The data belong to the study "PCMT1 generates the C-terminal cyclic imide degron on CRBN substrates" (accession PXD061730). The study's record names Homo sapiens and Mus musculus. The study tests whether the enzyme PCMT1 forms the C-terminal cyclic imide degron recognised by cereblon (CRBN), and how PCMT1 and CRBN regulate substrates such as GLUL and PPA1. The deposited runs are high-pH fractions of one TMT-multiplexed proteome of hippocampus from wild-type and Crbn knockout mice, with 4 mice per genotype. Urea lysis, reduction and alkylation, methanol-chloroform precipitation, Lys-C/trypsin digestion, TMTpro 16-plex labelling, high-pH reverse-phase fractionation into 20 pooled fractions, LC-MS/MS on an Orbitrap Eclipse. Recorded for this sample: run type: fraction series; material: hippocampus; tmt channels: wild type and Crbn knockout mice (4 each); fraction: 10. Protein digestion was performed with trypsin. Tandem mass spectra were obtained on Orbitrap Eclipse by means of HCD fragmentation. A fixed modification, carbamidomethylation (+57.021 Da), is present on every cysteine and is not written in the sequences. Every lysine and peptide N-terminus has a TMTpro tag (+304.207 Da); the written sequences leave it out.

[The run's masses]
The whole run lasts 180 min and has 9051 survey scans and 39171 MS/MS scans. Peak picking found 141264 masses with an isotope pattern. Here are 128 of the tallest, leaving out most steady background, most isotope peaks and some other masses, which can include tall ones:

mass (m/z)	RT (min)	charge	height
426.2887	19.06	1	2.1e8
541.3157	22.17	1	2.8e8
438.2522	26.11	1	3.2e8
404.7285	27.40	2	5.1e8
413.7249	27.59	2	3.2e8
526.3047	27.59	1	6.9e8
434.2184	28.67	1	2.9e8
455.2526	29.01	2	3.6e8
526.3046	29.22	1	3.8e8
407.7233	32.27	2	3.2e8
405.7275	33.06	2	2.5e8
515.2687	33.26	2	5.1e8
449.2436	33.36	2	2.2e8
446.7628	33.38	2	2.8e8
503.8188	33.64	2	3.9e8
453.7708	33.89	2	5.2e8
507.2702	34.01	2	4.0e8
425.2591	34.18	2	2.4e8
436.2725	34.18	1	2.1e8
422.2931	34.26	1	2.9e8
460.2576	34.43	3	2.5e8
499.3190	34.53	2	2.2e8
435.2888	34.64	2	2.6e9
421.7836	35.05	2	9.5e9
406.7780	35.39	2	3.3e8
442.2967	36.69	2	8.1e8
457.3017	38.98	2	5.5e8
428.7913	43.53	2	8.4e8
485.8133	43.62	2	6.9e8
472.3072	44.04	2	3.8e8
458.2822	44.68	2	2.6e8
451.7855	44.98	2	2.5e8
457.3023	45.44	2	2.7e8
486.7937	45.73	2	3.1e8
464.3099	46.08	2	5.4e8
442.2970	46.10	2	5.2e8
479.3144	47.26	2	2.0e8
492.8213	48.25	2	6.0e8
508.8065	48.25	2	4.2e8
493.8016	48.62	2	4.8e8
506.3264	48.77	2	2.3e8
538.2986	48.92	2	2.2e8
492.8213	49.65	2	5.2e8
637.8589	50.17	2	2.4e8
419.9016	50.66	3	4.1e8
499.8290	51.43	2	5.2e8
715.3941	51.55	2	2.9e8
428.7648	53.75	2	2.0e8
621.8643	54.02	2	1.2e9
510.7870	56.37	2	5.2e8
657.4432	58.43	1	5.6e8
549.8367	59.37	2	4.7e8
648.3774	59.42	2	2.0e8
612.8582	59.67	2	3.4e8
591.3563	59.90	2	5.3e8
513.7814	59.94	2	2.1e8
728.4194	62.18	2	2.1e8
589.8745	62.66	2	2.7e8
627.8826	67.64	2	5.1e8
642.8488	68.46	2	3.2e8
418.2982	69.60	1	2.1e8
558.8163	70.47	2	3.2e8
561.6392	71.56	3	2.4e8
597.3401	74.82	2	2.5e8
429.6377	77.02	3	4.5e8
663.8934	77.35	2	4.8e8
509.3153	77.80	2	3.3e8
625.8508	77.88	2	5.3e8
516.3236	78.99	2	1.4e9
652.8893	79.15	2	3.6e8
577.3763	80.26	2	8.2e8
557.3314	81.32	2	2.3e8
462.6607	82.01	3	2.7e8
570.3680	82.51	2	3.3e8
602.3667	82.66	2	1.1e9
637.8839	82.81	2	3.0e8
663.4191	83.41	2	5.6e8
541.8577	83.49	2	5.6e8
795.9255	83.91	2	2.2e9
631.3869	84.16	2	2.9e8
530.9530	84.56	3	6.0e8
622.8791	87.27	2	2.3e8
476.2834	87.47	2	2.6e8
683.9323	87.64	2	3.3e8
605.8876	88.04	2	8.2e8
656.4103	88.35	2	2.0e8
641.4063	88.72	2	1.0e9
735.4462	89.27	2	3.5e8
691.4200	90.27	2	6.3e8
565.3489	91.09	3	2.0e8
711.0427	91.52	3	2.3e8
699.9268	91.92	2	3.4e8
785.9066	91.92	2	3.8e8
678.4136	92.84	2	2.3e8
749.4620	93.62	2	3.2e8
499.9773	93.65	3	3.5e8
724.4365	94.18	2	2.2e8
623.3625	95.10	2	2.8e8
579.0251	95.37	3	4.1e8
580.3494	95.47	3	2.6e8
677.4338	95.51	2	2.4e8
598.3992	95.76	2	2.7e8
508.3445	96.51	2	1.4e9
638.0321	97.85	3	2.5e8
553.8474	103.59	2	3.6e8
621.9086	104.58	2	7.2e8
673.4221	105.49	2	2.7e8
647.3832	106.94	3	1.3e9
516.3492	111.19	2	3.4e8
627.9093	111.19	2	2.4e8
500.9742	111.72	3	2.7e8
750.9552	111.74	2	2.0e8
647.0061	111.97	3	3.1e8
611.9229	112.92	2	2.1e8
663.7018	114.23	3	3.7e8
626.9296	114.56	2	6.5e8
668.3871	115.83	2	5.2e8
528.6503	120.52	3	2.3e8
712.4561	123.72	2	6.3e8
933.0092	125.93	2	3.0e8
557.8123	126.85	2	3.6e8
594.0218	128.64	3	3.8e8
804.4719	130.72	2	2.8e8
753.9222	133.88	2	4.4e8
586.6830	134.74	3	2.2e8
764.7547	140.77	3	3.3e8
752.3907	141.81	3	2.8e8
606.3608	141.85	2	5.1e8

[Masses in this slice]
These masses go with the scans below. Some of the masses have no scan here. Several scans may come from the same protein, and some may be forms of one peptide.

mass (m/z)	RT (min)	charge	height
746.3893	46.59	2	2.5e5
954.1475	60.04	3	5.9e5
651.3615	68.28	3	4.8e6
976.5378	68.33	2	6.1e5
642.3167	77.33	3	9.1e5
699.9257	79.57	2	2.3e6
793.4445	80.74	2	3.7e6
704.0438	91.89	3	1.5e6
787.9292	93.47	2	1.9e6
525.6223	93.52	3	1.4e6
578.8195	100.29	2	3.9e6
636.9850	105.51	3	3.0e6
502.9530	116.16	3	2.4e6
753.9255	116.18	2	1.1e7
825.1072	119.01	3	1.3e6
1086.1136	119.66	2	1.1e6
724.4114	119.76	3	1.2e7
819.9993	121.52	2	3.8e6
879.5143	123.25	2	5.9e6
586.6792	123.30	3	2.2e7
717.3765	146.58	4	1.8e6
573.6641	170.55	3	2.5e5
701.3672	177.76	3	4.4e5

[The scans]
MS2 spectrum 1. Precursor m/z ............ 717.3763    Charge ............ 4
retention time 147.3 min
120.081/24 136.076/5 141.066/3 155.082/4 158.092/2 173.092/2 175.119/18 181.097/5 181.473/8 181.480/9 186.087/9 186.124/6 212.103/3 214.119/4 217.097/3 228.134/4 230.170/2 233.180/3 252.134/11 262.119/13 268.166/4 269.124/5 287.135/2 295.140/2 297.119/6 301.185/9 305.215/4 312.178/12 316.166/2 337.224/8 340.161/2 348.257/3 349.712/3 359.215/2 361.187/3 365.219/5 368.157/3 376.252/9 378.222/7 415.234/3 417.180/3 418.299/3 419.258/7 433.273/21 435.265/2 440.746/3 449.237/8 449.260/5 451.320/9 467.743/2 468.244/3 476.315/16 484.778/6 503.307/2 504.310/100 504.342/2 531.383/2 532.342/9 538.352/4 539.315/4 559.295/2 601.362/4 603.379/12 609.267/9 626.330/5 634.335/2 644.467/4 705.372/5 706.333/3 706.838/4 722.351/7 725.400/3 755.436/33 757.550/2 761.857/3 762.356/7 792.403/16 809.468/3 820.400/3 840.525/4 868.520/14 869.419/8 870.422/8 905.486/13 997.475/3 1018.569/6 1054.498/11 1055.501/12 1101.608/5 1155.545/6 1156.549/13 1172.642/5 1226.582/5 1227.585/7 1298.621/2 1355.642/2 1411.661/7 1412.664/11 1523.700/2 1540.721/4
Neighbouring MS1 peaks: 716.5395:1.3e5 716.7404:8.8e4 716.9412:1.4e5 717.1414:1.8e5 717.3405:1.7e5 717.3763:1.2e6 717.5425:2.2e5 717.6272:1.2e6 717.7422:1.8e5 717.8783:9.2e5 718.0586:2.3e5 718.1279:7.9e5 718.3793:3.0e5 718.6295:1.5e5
Assignment: AGAPPGLFNVVQGGAATGQFLCHHR
Probability correct: 0.99
Lower-ranked matches: -
Peak annotations: 120.081: imm. F | 155.082: internal PG | 158.092: y1-NH3 | 173.092: internal AT | 175.119: y1 | 186.087: internal QG | 186.124: internal NV-CO | 214.119: internal NV | 228.134: internal VQ | 252.134: internal PPG | 262.119: internal FN | 268.166: internal PGL | 269.124: internal TGQ-H2O | 287.135: internal TGQ | 305.215: tag ion | 312.178: y2 | 348.257: a1 | 361.187: internal FNV | 365.219: internal PPGL | 376.252: b1 | 415.234: internal PGLF | 433.273: b2 | 449.237: y3 | 476.315: a3 | 504.310: b3 | 601.362: b4 | 609.267: y4 | 626.330: internal PPGLFN | 706.333: y13++ | 706.838: y13++ M+1 | 722.351: y5 | 755.436: b6 | 761.857: y14-NH3++ | 840.525: a7 | 868.520: b7 | 869.419: y6 | 870.422: y6 M+1 | 997.475: y7 | 1054.498: y8 | 1055.501: y8 M+1 | 1155.545: y9 | 1226.582: y10 | 1227.585: y10 M+1 | 1411.661: y13 | 1412.664: y13 M+1

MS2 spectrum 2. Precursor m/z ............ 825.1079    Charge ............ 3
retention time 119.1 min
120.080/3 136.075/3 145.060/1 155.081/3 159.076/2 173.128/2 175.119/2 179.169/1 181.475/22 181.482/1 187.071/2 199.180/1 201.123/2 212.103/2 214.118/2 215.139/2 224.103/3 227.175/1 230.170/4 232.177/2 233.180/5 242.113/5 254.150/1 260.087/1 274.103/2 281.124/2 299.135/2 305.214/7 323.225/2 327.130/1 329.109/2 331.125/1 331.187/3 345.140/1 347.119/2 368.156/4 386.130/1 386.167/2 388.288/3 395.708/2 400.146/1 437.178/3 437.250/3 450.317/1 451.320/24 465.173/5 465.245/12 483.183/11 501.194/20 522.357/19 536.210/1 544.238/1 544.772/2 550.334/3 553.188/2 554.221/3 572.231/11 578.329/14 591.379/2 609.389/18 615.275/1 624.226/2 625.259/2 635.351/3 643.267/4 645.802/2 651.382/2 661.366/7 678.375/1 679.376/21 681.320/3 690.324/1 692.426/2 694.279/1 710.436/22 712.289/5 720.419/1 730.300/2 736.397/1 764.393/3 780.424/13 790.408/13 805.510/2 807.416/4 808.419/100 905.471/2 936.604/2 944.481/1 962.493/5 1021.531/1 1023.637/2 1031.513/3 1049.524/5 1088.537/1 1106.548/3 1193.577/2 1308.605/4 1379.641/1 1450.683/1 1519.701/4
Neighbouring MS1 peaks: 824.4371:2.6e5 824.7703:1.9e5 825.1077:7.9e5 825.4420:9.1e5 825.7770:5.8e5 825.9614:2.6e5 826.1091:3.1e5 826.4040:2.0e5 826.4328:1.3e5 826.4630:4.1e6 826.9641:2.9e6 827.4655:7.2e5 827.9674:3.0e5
Assignment: CLTEPGSGSDAASLLTSAK
Probability correct: 0.99
Lower-ranked matches: -
Peak annotations: 145.060: internal GS | 155.081: internal PG | 159.076: internal AS | 173.128: internal SL-CO | 187.071: internal DA | 199.180: internal LL-CO | 201.123: internal SL | 215.139: internal LT | 224.103: internal PGS-H2O | 227.175: internal LL | 242.113: internal PGS | 260.087: internal GSD | 274.103: internal SDA | 299.135: internal PGSG | 305.214: tag ion | 331.125: internal GSDA | 345.140: internal SDAA | 347.119: internal SGSD | 386.167: internal PGSGS | 437.250: a1 | 451.320: y1 | 465.245: b1 | 501.194: internal PGSGSD | 522.357: y2 | 550.334: a2 | 578.329: b2 | 591.379: y3-H2O | 609.389: y3 | 651.382: a3 | 661.366: b3-H2O | 679.376: b3 | 692.426: y4-H2O | 710.436: y4 | 780.424: a4 | 790.408: b4-H2O | 805.510: y5-H2O | 808.419: b4 | 905.471: b5 | 936.604: y6 | 944.481: b6-H2O | 962.493: b6 | 1021.531: a7 | 1023.637: y7 | 1031.513: b7-H2O | 1049.524: b7 | 1088.537: b8-H2O | 1106.548: b8 | 1193.577: b9 | 1308.605: b10 | 1379.641: b11 | 1450.683: b12 | 1519.701: b13-H2O

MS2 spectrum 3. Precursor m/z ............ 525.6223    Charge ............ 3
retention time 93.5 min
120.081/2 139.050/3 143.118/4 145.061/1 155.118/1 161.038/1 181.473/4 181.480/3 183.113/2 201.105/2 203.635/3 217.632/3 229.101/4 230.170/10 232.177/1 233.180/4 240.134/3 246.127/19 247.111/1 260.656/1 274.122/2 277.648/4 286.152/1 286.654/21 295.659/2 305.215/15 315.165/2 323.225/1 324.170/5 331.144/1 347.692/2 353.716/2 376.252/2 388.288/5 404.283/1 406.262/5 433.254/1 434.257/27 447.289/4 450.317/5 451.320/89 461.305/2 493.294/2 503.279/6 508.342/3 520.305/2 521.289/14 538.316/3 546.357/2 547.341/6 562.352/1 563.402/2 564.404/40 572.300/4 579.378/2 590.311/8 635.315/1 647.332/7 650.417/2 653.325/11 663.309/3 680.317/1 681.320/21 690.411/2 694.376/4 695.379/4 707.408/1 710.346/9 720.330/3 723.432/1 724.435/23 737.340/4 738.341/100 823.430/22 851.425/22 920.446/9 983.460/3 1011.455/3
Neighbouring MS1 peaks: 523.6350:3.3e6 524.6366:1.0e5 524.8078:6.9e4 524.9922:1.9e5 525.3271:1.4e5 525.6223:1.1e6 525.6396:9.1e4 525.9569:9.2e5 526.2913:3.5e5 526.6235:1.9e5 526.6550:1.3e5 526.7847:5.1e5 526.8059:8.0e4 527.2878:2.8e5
Assignment: ESCGLCLK
Probability correct: 0.99
Lower-ranked matches: -
Peak annotations: 246.127: internal LC-CO | 274.122: internal LC | 305.215: tag ion | 331.144: internal CGL | 406.262: a1 | 434.257: b1 | 451.320: y1 | 493.294: a2 | 503.279: b2-H2O | 521.289: b2 | 564.404: y2 | 653.325: a3 | 663.309: b3-H2O | 681.320: b3 | 707.408: y3-NH3 | 710.346: a4 | 720.330: b4-H2O | 724.435: y3 | 738.341: b4 | 823.430: a5 | 851.425: b5 | 983.460: a6 | 1011.455: b6

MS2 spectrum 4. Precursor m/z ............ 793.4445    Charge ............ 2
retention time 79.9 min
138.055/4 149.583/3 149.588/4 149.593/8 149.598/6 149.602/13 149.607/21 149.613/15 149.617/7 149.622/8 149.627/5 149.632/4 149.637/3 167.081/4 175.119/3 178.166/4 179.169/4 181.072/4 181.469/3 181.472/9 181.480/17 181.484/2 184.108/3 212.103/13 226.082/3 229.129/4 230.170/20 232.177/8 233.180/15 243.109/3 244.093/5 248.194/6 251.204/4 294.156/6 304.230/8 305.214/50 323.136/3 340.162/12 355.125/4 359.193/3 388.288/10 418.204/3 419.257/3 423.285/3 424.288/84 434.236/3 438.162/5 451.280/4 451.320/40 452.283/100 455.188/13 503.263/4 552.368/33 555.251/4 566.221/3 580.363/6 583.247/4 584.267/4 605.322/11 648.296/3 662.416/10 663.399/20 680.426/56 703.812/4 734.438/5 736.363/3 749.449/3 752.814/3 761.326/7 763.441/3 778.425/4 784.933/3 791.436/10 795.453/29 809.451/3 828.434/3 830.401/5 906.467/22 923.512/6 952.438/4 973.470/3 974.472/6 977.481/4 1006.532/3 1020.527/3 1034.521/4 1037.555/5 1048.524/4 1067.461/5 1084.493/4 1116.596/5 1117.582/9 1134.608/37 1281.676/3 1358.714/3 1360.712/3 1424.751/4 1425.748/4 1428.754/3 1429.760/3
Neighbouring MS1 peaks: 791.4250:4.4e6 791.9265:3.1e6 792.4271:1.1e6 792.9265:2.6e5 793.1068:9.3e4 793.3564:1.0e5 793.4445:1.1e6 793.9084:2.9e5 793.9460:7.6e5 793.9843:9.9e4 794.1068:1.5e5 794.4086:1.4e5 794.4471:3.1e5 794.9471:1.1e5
Assignment: FPNQN[+0.9840]QTK
Probability correct: 0.99
Lower-ranked matches: -
Peak annotations: 184.108: internal PN-CO | 212.103: internal PN | 243.109: internal NQ | 244.093: internal QN[+0.9840] | 305.214: tag ion | 340.162: internal PNQ | 424.288: a1 | 451.320: y1 | 452.283: b1 | 455.188: internal PNQN[+0.9840] | 552.368: y2 | 583.247: internal PNQN[+0.9840]Q | 662.416: y3-H2O | 663.399: y3-NH3 | 680.426: y3 | 763.441: a4 | 778.425: y4-NH3 | 784.933: prec-NH3++ | 791.436: b4 | 795.453: y4 | 906.467: b5 | 923.512: y5 | 1006.532: a6 | 1020.527: y6-NH3 | 1034.521: b6 | 1037.555: y6 | 1116.596: y7-H2O | 1117.582: y7-NH3 | 1134.608: y7

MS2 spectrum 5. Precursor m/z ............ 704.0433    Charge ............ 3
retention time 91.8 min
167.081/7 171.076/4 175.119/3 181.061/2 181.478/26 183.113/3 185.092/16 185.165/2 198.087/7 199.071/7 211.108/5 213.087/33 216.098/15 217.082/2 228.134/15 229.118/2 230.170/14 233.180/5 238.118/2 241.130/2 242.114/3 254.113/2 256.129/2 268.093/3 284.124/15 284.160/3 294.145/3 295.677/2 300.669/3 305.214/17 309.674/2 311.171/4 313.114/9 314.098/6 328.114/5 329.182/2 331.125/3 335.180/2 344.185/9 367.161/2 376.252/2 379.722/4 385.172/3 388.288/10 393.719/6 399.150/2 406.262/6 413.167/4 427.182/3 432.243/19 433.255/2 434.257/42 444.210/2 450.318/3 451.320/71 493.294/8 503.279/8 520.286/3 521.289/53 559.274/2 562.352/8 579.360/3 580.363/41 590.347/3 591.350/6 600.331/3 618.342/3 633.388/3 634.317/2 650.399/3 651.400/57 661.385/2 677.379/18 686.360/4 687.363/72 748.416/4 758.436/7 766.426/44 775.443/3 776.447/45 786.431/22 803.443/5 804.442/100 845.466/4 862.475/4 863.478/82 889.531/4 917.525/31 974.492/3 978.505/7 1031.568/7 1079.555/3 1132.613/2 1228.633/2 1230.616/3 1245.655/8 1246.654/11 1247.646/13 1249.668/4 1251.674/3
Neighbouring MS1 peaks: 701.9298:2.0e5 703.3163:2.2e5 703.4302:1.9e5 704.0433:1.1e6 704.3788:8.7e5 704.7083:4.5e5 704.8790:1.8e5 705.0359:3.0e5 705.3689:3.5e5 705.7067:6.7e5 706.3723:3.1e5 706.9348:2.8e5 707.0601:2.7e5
Assignment: ESPSVLNTDPDAEK
Probability correct: 0.99
Lower-ranked matches: -
Peak annotations: 167.081: internal SP-H2O | 185.092: internal SP | 198.087: internal NT-H2O | 199.071: internal TD-H2O | 213.087: internal DP | 216.098: internal NT | 217.082: internal TD | 228.134: internal LN | 284.124: internal PDA | 284.160: internal PSV | 305.214: tag ion | 311.171: internal LNT-H2O | 313.114: internal NTD-H2O | 328.114: internal DPD | 329.182: internal LNT | 331.125: internal NTD | 399.150: internal DPDA | 406.262: a1 | 413.167: internal PDAE | 432.243: y5++ | 434.257: b1 | 444.210: internal LNTD | 451.320: y1 | 493.294: a2 | 503.279: b2-H2O | 521.289: b2 | 562.352: y2-H2O | 580.363: y2 | 590.347: a3 | 600.331: b3-H2O | 618.342: b3 | 633.388: y3-H2O | 651.400: y3 | 687.363: b4-H2O | 748.416: y4-H2O | 766.426: y4 | 776.447: a5 | 786.431: b5-H2O | 804.442: b5 | 845.466: y5-H2O | 863.478: y5 | 889.531: a6 | 917.525: b6 | 978.505: y6 | 1031.568: b7 | 1079.555: y7 | 1132.613: b8 | 1230.616: b9-NH3 | 1247.646: b9

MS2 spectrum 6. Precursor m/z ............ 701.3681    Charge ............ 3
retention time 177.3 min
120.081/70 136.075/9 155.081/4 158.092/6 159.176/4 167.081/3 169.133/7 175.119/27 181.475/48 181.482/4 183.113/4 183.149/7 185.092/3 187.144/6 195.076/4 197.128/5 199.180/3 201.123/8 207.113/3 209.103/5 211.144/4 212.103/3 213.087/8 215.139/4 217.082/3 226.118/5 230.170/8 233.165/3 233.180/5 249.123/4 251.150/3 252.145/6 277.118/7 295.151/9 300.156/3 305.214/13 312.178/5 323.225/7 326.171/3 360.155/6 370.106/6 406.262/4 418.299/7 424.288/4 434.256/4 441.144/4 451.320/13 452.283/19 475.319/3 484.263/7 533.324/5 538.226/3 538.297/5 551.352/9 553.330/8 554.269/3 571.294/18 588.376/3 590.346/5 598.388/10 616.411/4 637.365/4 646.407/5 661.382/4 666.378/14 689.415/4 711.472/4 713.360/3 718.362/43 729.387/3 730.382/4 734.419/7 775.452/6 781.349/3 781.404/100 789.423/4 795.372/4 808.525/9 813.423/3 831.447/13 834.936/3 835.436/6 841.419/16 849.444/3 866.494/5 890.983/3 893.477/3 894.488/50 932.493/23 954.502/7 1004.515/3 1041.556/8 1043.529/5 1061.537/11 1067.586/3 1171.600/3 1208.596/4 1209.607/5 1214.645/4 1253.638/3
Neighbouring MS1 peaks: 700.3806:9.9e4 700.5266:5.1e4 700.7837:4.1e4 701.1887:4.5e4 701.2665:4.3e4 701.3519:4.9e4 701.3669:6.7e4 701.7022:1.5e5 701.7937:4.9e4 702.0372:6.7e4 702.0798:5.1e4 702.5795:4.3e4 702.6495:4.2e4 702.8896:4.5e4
Assignment: FVDDLFETIFSTAHR
Probability correct: 0.99
Lower-ranked matches: -
Peak annotations: 120.081: imm. F | 158.092: y1-NH3 | 175.119: y1 | 187.144: internal TI-CO | 197.128: internal TI-H2O | 209.103: internal AH | 215.139: internal TI | 249.123: internal FE-CO | 277.118: internal FE | 295.151: y2-NH3 | 305.214: tag ion | 312.178: y2 | 424.288: a1 | 452.283: b1 | 484.263: y4 | 551.352: b2 | 554.269: y5-NH3 | 571.294: y5 | 666.378: b3 | 718.362: y6 | 781.404: b4 | 831.447: y7 | 866.494: a5 | 894.488: b5 | 932.493: y8 | 1041.556: b6 | 1043.529: y9-H2O | 1061.537: y9 | 1208.596: y10 | 1209.607: y10 M+1 | 1253.638: b8-H2O

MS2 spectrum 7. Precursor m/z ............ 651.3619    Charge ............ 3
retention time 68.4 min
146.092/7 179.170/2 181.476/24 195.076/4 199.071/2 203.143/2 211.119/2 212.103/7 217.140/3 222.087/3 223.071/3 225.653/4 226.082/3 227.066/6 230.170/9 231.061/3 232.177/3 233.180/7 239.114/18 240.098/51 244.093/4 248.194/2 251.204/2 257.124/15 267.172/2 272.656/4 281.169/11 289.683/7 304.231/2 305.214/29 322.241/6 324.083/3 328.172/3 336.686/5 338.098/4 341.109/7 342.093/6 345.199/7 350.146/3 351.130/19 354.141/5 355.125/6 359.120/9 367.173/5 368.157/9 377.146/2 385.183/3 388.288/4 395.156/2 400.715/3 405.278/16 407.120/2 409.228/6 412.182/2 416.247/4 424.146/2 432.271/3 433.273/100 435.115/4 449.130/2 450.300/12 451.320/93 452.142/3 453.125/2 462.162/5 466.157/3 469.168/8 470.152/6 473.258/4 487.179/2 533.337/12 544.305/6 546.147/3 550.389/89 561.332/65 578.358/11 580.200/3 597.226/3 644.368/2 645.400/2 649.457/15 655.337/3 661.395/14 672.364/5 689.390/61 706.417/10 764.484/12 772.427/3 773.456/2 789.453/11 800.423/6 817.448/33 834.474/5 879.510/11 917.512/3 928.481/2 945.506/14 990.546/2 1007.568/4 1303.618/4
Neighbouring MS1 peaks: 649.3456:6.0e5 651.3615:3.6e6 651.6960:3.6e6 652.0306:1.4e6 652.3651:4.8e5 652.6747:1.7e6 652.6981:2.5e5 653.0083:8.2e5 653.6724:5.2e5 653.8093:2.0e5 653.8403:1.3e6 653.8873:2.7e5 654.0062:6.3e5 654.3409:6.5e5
Assignment: QQQQQQN[+0.9840]DVVK
Probability correct: 0.98
Lower-ranked matches: -
Peak annotations: 231.061: internal N[+0.9840]D | 244.093: internal QN[+0.9840] | 257.124: internal QQ | 305.214: tag ion | 359.120: internal QN[+0.9840]D | 385.183: internal QQQ | 405.278: a1 | 433.273: b1 | 451.320: y1 | 487.179: internal QQN[+0.9840]D | 533.337: a2 | 544.305: b2-NH3 | 550.389: y2 | 561.332: b2 | 649.457: y3 | 661.395: a3 | 672.364: b3-NH3 | 689.390: b3 | 764.484: y4 | 789.453: a4 | 800.423: b4-NH3 | 817.448: b4 | 879.510: y5 | 917.512: a5 | 928.481: b5-NH3 | 945.506: b5 | 990.546: y6-NH3 | 1007.568: y6 | 1303.618: b8

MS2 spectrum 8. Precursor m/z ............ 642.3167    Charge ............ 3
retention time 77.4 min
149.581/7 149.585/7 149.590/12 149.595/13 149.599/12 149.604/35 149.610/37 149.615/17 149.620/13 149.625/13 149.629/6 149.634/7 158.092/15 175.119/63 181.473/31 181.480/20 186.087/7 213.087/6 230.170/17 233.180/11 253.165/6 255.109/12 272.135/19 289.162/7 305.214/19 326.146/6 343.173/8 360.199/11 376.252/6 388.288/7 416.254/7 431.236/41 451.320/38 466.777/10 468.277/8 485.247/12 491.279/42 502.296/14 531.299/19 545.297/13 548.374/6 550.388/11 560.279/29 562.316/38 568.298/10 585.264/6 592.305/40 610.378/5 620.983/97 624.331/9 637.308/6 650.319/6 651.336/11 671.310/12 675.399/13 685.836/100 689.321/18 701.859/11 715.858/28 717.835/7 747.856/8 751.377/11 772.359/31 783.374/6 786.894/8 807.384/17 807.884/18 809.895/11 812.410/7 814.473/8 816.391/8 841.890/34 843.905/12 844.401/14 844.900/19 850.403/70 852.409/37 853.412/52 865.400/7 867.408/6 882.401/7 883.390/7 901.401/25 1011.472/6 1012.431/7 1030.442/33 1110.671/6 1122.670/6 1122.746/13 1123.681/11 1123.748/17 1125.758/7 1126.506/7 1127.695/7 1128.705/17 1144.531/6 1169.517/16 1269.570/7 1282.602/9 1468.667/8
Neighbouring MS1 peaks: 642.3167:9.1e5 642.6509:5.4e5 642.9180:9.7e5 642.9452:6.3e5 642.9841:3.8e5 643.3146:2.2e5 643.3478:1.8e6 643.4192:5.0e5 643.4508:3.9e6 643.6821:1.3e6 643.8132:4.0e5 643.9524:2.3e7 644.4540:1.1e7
Assignment: ADALREEM[+15.9949]EEAANR
Probability correct: 0.99
Lower-ranked matches: -
Peak annotations: 158.092: y1-NH3 | 175.119: y1 | 272.135: y2-NH3 | 289.162: y2 | 305.214: tag ion | 343.173: y3-NH3 | 360.199: y3 | 376.252: b1 | 416.254: b5++ | 431.236: y4 | 491.279: b2 | 545.297: b7++ | 560.279: y5 | 562.316: b3 | 620.983: prec-CH4SO+++ | 671.310: y6-H2O | 675.399: b4 | 685.836: y12-CH4SO++ | 689.321: y6 | 717.835: y12++ | 747.856: b10++ | 772.359: y7-CH4SO | 783.374: b11++ | 809.895: b12-H2O++ | 814.473: b5-NH3 | 867.408: b13-NH3++ | 901.401: y8-CH4SO | 1030.442: y9-CH4SO

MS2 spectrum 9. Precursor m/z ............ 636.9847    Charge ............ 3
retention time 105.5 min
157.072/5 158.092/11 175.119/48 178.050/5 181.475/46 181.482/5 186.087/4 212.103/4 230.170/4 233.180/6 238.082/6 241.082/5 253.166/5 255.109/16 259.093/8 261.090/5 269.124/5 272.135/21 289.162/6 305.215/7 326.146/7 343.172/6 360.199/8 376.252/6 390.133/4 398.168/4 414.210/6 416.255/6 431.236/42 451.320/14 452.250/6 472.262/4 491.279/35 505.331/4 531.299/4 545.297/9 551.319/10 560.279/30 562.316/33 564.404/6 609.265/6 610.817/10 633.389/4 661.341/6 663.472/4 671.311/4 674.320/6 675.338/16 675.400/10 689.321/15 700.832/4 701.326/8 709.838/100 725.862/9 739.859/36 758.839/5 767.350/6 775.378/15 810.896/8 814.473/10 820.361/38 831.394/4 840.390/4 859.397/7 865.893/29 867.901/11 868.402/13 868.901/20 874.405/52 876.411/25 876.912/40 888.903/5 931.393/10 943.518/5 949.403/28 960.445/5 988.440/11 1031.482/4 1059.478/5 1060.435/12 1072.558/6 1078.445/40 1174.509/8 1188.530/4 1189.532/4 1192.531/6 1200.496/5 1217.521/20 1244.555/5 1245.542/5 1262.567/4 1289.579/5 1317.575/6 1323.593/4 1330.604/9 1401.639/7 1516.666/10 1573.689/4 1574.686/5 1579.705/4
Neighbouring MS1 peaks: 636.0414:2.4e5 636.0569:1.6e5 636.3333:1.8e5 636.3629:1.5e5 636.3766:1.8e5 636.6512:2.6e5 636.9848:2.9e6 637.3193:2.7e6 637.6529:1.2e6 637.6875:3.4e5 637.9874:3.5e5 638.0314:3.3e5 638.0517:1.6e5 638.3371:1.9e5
Relative to scan 8, this peptide measures about 16.00 Da lighter. Shared peaks include that scan's b5++, b7++, y1, y2, y3, y4, y5 and y6. Moved by the same mass, divided by the ion's charge: that scan's b10++ to 739.859, b11++ to 775.378, y12++ to 709.838.
Assignment: ADALREEMEEAANR
Probability correct: 0.99
Lower-ranked matches: -
Peak annotations: 158.092: y1-NH3 | 175.119: y1 | 186.087: internal AN | 241.082: internal EE-H2O | 259.093: internal EE | 261.090: internal EM | 272.135: y2-NH3 | 289.162: y2 | 305.215: tag ion | 343.172: y3-NH3 | 360.199: y3 | 376.252: b1 | 390.133: internal EEM | 414.210: y4-NH3 | 416.255: b5++ | 431.236: y4 | 472.262: b6-NH3++ | 491.279: b2 | 545.297: b7++ | 560.279: y5 | 562.316: b3 | 609.265: y10-NH3++ | 610.817: b8++ | 671.311: y6-H2O | 674.320: y11++ | 675.338: b9++ | 675.400: b4 | 689.321: y6 | 700.832: y12-H2O++ | 701.326: y12-NH3++ | 709.838: y12++ | 739.859: b10++ | 758.839: y13-NH3++ | 767.350: y13++ | 775.378: b11++ | 810.896: b12++ | 814.473: b5-NH3 | 820.361: y7 | 859.397: b13-NH3++ | 931.393: y8-H2O | 943.518: b6-NH3 | 949.403: y8 | 1060.435: y9-H2O | 1072.558: b7-NH3 | 1078.445: y9 | 1217.521: y10-NH3 | 1330.604: y11-NH3 | 1401.639: y12-NH3 | 1516.666: y13-NH3

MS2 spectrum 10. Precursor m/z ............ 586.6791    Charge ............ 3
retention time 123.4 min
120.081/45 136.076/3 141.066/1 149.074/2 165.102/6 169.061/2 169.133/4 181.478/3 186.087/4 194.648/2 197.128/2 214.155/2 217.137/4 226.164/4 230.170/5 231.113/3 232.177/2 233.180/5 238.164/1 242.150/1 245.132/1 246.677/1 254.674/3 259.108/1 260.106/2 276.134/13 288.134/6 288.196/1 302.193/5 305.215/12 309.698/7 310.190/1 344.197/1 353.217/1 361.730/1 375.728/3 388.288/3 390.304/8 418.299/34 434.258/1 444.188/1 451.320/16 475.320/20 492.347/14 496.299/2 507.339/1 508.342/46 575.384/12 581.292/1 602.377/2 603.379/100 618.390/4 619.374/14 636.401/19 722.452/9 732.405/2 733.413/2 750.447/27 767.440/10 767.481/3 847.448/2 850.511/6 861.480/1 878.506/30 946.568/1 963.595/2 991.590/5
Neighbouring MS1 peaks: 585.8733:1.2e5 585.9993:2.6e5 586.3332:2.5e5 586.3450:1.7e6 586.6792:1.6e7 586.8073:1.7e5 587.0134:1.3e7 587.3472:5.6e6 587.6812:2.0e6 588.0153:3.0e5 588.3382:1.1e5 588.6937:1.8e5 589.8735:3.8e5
Assignment: IGQFQLMQGK
Probability correct: 0.99
Lower-ranked matches: -
Peak annotations: 120.081: imm. F | 186.087: internal GQ | 214.155: internal QL-CO | 217.137: internal LM-CO | 226.164: y1++ | 242.150: internal QL | 245.132: internal LM | 254.674: y2++ | 260.106: internal MQ | 276.134: internal QF | 305.215: tag ion | 310.190: y3-NH3++ | 390.304: a1 | 418.299: b1 | 451.320: y1 | 475.320: b2 | 508.342: y2 | 575.384: a3 | 603.379: b3 | 618.390: y3-H2O | 619.374: y3-NH3 | 636.401: y3 | 722.452: a4 | 750.447: b4 | 767.440: y4 | 850.511: a5 | 861.480: b5-NH3 | 878.506: b5 | 963.595: a6 | 991.590: b6

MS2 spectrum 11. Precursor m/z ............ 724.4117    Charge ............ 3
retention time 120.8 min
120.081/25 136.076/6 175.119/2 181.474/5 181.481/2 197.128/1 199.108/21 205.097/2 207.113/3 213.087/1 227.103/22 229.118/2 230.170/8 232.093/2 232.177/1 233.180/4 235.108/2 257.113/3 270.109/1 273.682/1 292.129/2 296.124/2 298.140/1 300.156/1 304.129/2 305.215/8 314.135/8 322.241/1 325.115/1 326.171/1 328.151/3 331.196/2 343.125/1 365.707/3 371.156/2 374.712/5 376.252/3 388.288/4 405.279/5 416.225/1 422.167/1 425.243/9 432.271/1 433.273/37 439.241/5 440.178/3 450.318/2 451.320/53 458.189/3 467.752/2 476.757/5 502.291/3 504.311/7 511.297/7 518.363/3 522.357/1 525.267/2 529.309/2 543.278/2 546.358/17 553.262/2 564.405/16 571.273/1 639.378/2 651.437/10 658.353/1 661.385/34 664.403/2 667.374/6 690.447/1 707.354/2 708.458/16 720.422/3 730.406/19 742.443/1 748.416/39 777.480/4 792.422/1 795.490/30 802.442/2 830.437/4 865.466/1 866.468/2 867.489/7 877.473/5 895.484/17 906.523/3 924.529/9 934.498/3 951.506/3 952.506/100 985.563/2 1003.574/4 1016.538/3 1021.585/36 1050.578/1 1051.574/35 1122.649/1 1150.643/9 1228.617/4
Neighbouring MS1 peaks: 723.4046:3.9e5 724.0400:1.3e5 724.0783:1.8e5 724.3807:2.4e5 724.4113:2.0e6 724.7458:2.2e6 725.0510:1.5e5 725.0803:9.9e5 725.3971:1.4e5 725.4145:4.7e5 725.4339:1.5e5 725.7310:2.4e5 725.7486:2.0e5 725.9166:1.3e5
Assignment: QIDSFGVVPESGSLK
Probability correct: 0.99
Lower-ranked matches: -
Peak annotations: 120.081: imm. F | 197.128: internal VP | 199.108: internal PE-CO | 205.097: internal FG | 207.113: internal SF-CO | 227.103: internal PE | 229.118: internal ID | 232.093: internal SGS | 235.108: internal SF | 292.129: internal SFG | 296.124: internal PES-H2O | 305.215: tag ion | 314.135: internal PES | 326.171: internal VPE | 371.156: internal PESG | 405.279: a1 | 433.273: b1 | 451.320: y1 | 458.189: internal PESGS | 502.291: y7-H2O++ | 511.297: y7++ | 518.363: a2 | 546.358: b2 | 564.405: y2 | 571.273: internal PESGSL | 651.437: y3 | 661.385: b3 | 690.447: y4-H2O | 708.458: y4 | 720.422: a4 | 730.406: b4-H2O | 748.416: b4 | 777.480: y5-H2O | 795.490: y5 | 867.489: a5 | 877.473: b5-H2O | 895.484: b5 | 906.523: y6-H2O | 924.529: y6 | 934.498: b6-H2O | 952.506: b6 | 1003.574: y7-H2O | 1021.585: y7 | 1051.574: b7 | 1122.649: a8 | 1150.643: b8

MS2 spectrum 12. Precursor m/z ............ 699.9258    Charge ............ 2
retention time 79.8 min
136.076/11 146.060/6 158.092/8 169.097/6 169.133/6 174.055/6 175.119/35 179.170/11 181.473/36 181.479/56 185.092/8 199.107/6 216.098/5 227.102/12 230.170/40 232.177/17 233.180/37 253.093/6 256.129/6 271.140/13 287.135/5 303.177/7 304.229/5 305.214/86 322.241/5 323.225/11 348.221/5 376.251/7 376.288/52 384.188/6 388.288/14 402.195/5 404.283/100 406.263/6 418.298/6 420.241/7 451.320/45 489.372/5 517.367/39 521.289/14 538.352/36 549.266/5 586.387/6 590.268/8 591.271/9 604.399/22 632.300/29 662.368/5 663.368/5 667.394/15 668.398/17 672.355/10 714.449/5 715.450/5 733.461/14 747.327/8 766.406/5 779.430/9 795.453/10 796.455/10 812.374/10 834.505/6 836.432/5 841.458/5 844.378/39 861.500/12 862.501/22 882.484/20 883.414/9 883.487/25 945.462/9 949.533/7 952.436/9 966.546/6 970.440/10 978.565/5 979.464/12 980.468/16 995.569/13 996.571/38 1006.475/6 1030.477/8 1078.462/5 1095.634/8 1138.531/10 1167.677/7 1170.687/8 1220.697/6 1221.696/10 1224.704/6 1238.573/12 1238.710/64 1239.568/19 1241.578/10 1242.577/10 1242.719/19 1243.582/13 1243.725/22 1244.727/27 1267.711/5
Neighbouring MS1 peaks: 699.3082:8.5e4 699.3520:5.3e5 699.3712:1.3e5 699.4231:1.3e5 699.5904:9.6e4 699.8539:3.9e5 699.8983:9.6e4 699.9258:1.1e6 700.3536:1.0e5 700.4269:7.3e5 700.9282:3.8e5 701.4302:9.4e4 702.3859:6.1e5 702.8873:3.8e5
Assignment: VLSQESK
Probability correct: 0.99
Lower-ranked matches: -
Peak annotations: 305.214: tag ion | 376.288: a1 | 404.283: b1 | 451.320: y1 | 489.372: a2 | 517.367: b2 | 538.352: y2 | 586.387: b3-H2O | 604.399: b3 | 667.394: y3 | 714.449: b4-H2O | 795.453: y4 | 861.500: b5 | 882.484: y5 | 995.569: y6

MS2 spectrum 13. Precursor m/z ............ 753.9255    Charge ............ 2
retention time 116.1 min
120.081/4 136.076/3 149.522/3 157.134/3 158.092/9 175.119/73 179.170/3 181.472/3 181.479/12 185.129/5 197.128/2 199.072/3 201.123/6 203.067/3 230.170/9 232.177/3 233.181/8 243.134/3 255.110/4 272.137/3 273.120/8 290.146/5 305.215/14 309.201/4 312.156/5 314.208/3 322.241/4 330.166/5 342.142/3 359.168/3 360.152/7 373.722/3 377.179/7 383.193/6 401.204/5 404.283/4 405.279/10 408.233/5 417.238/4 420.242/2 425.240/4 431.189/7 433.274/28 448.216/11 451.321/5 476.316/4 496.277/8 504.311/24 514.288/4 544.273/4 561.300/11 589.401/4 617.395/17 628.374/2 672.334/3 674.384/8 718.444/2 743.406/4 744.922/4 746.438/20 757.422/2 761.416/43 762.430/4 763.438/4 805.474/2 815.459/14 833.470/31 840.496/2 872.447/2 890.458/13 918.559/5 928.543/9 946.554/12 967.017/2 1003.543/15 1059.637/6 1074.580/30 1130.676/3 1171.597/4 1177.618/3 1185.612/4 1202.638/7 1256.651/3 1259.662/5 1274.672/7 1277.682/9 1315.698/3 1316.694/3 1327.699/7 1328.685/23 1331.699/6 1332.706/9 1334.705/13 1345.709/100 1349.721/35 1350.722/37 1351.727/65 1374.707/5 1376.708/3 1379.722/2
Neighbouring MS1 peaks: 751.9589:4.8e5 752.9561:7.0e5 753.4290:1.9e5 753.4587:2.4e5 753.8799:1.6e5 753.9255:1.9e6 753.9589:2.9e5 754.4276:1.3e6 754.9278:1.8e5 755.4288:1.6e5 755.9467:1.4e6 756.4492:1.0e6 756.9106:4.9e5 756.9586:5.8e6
Assignment: QALESILASDR
Probability correct: 0.99
Lower-ranked matches: -
Peak annotations: 157.134: internal AL-CO | 158.092: y1-NH3 | 175.119: y1 | 185.129: internal AL | 201.123: internal SI | 203.067: internal SD | 243.134: internal LE | 272.137: y2-H2O | 273.120: y2-NH3 | 290.146: y2 | 305.215: tag ion | 312.156: internal LES-H2O | 314.208: internal SIL | 330.166: internal LES | 359.168: y3-H2O | 360.152: y3-NH3 | 377.179: y3 | 401.204: internal ALES | 405.279: a1 | 431.189: y4-NH3 | 433.274: b1 | 448.216: y4 | 476.316: a2 | 504.311: b2 | 544.273: y5-NH3 | 561.300: y5 | 589.401: a3 | 617.395: b3 | 674.384: y6 | 718.444: a4 | 743.406: y7-H2O | 744.922: prec-H2O++ | 746.438: b4 | 761.416: y7 | 805.474: a5 | 815.459: b5-H2O | 833.470: b5 | 872.447: y8-H2O | 890.458: y8 | 918.559: a6 | 928.543: b6-H2O | 946.554: b6 | 1003.543: y9 | 1059.637: b7 | 1074.580: y10 | 1130.676: b8 | 1315.698: b10-NH3 | 1316.694: b10-NH3 M+1

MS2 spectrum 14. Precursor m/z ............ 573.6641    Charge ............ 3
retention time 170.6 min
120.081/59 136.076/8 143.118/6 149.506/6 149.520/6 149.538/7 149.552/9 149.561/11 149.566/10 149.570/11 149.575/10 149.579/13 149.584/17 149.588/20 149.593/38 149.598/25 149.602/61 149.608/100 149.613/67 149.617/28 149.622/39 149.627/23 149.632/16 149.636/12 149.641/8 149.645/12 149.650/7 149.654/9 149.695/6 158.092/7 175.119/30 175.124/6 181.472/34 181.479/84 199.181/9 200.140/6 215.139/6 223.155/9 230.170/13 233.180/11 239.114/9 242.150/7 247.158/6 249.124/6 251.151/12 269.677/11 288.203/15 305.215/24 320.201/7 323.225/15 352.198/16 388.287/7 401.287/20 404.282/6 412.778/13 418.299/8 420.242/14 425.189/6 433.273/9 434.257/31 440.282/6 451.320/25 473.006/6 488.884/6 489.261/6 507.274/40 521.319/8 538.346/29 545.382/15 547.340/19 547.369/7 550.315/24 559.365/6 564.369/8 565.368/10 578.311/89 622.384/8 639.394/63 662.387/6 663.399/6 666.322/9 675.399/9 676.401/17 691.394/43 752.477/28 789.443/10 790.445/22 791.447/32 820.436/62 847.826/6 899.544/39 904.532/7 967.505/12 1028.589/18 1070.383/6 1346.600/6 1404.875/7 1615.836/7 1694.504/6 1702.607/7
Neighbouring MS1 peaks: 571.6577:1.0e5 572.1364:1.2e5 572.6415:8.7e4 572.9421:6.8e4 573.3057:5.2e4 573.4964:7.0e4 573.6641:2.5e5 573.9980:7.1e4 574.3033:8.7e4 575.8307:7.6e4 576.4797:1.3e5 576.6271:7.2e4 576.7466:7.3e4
Assignment: DSALEFLTHLIR
Probability correct: 0.99
Lower-ranked matches: -
Peak annotations: 120.081: imm. F | 158.092: y1-NH3 | 175.119: y1 | 269.677: y4++ | 288.203: y2 | 305.215: tag ion | 320.201: y5++ | 352.198: internal LTH | 401.287: y3 | 420.242: b1 | 489.261: b2-H2O | 507.274: b2 | 521.319: y4-NH3 | 538.346: y4 | 550.315: a3 | 578.311: b3 | 639.394: y5 | 663.399: a4 | 691.394: b4 | 752.477: y6 | 820.436: b5 | 899.544: y7 | 967.505: b6 | 1028.589: y8

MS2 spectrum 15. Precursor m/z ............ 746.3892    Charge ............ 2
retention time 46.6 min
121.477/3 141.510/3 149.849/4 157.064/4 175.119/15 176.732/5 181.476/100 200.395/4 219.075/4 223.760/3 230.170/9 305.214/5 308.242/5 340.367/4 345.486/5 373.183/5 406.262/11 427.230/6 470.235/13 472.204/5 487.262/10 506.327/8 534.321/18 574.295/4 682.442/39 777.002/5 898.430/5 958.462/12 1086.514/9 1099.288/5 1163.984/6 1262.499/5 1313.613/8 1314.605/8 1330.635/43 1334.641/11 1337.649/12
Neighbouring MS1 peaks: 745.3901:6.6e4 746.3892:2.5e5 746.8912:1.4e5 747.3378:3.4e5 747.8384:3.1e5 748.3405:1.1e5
Assignment: TGAPDTASPSQR
Probability correct: 0.85
Lower-ranked matches: another sequence or form, 0.15
Peak annotations: 175.119: y1 | 305.214: tag ion | 373.183: y3-NH3 | 406.262: b1 | 470.235: y4-NH3 | 472.204: internal PDTAS | 487.262: y4 | 506.327: a3 | 534.321: b3 | 574.295: y5 | 958.462: y9 | 1086.514: y11

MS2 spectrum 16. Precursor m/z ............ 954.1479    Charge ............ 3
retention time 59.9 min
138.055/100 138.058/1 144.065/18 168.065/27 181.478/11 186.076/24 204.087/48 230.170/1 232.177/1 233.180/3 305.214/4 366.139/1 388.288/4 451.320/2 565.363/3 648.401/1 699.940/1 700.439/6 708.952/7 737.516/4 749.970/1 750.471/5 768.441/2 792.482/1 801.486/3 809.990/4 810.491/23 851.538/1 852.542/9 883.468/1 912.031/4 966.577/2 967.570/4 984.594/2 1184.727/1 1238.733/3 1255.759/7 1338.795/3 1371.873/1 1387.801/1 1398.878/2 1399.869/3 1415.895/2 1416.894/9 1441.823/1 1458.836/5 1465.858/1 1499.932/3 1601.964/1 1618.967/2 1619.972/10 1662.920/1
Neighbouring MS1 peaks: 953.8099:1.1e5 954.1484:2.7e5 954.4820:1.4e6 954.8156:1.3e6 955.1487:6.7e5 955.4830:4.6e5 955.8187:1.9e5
Assignment: unassigned

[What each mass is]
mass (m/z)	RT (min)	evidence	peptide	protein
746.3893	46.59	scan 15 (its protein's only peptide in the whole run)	TGAPDTASPSQR	Thumpd2 (rests on one peptide)
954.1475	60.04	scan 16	not assigned	-
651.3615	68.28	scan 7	QQQQQQN[+0.9840]DVVK	Rab35
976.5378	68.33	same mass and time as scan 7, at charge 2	QQQQQQN[+0.9840]DVVK	Rab35
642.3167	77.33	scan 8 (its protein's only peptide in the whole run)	ADALREEM[+15.9949]EEAANR	Arhgap44 (rests on one peptide)
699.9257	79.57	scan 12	VLSQESK	Ivd
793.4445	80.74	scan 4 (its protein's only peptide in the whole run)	FPNQN[+0.9840]QTK	Cox6b1 (rests on one peptide)
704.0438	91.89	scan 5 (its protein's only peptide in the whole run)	ESPSVLNTDPDAEK	Hcn1 (rests on one peptide)
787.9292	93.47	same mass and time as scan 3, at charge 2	ESCGLCLK	Plxna4 (or a close relative)
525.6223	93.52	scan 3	ESCGLCLK	Plxna4 (or a close relative)
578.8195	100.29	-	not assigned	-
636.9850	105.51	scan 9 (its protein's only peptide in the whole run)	ADALREEMEEAANR	Arhgap44 (rests on one peptide)
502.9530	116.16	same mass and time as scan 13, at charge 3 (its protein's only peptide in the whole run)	QALESILASDR	Rab3gap2 (rests on one peptide)
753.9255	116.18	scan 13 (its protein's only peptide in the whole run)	QALESILASDR	Rab3gap2 (rests on one peptide)
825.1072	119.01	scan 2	CLTEPGSGSDAASLLTSAK	Acad8
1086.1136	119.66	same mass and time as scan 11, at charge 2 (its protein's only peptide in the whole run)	QIDSFGVVPESGSLK	Rab11fip2 (rests on one peptide)
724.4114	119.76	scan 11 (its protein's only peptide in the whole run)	QIDSFGVVPESGSLK	Rab11fip2 (rests on one peptide)
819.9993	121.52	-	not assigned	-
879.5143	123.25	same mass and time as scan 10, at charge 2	IGQFQLMQGK	Ivd
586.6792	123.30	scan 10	IGQFQLMQGK	Ivd
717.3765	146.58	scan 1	AGAPPGLFNVVQGGAATGQFLCHHR	Aldh9a1
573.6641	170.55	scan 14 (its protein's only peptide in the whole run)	DSALEFLTHLIR	Brat1 (rests on one peptide)
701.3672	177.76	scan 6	FVDDLFETIFSTAHR	Plxna4 (or a close relative)

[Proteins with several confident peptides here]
- Scans 3 and 6: 2 peptides of Plexin-A4 (Plxna4, Q80UG2). These scans cover residues 808-815 and 1690-1704 of its 1893 residues. Each could also come from a close relative.
- Scans 10 and 12: 2 peptides of Isovaleryl-CoA dehydrogenase, mitochondrial (Ivd, Q9JHI5). These scans cover residues 266-272 and 317-326 of its 424 residues.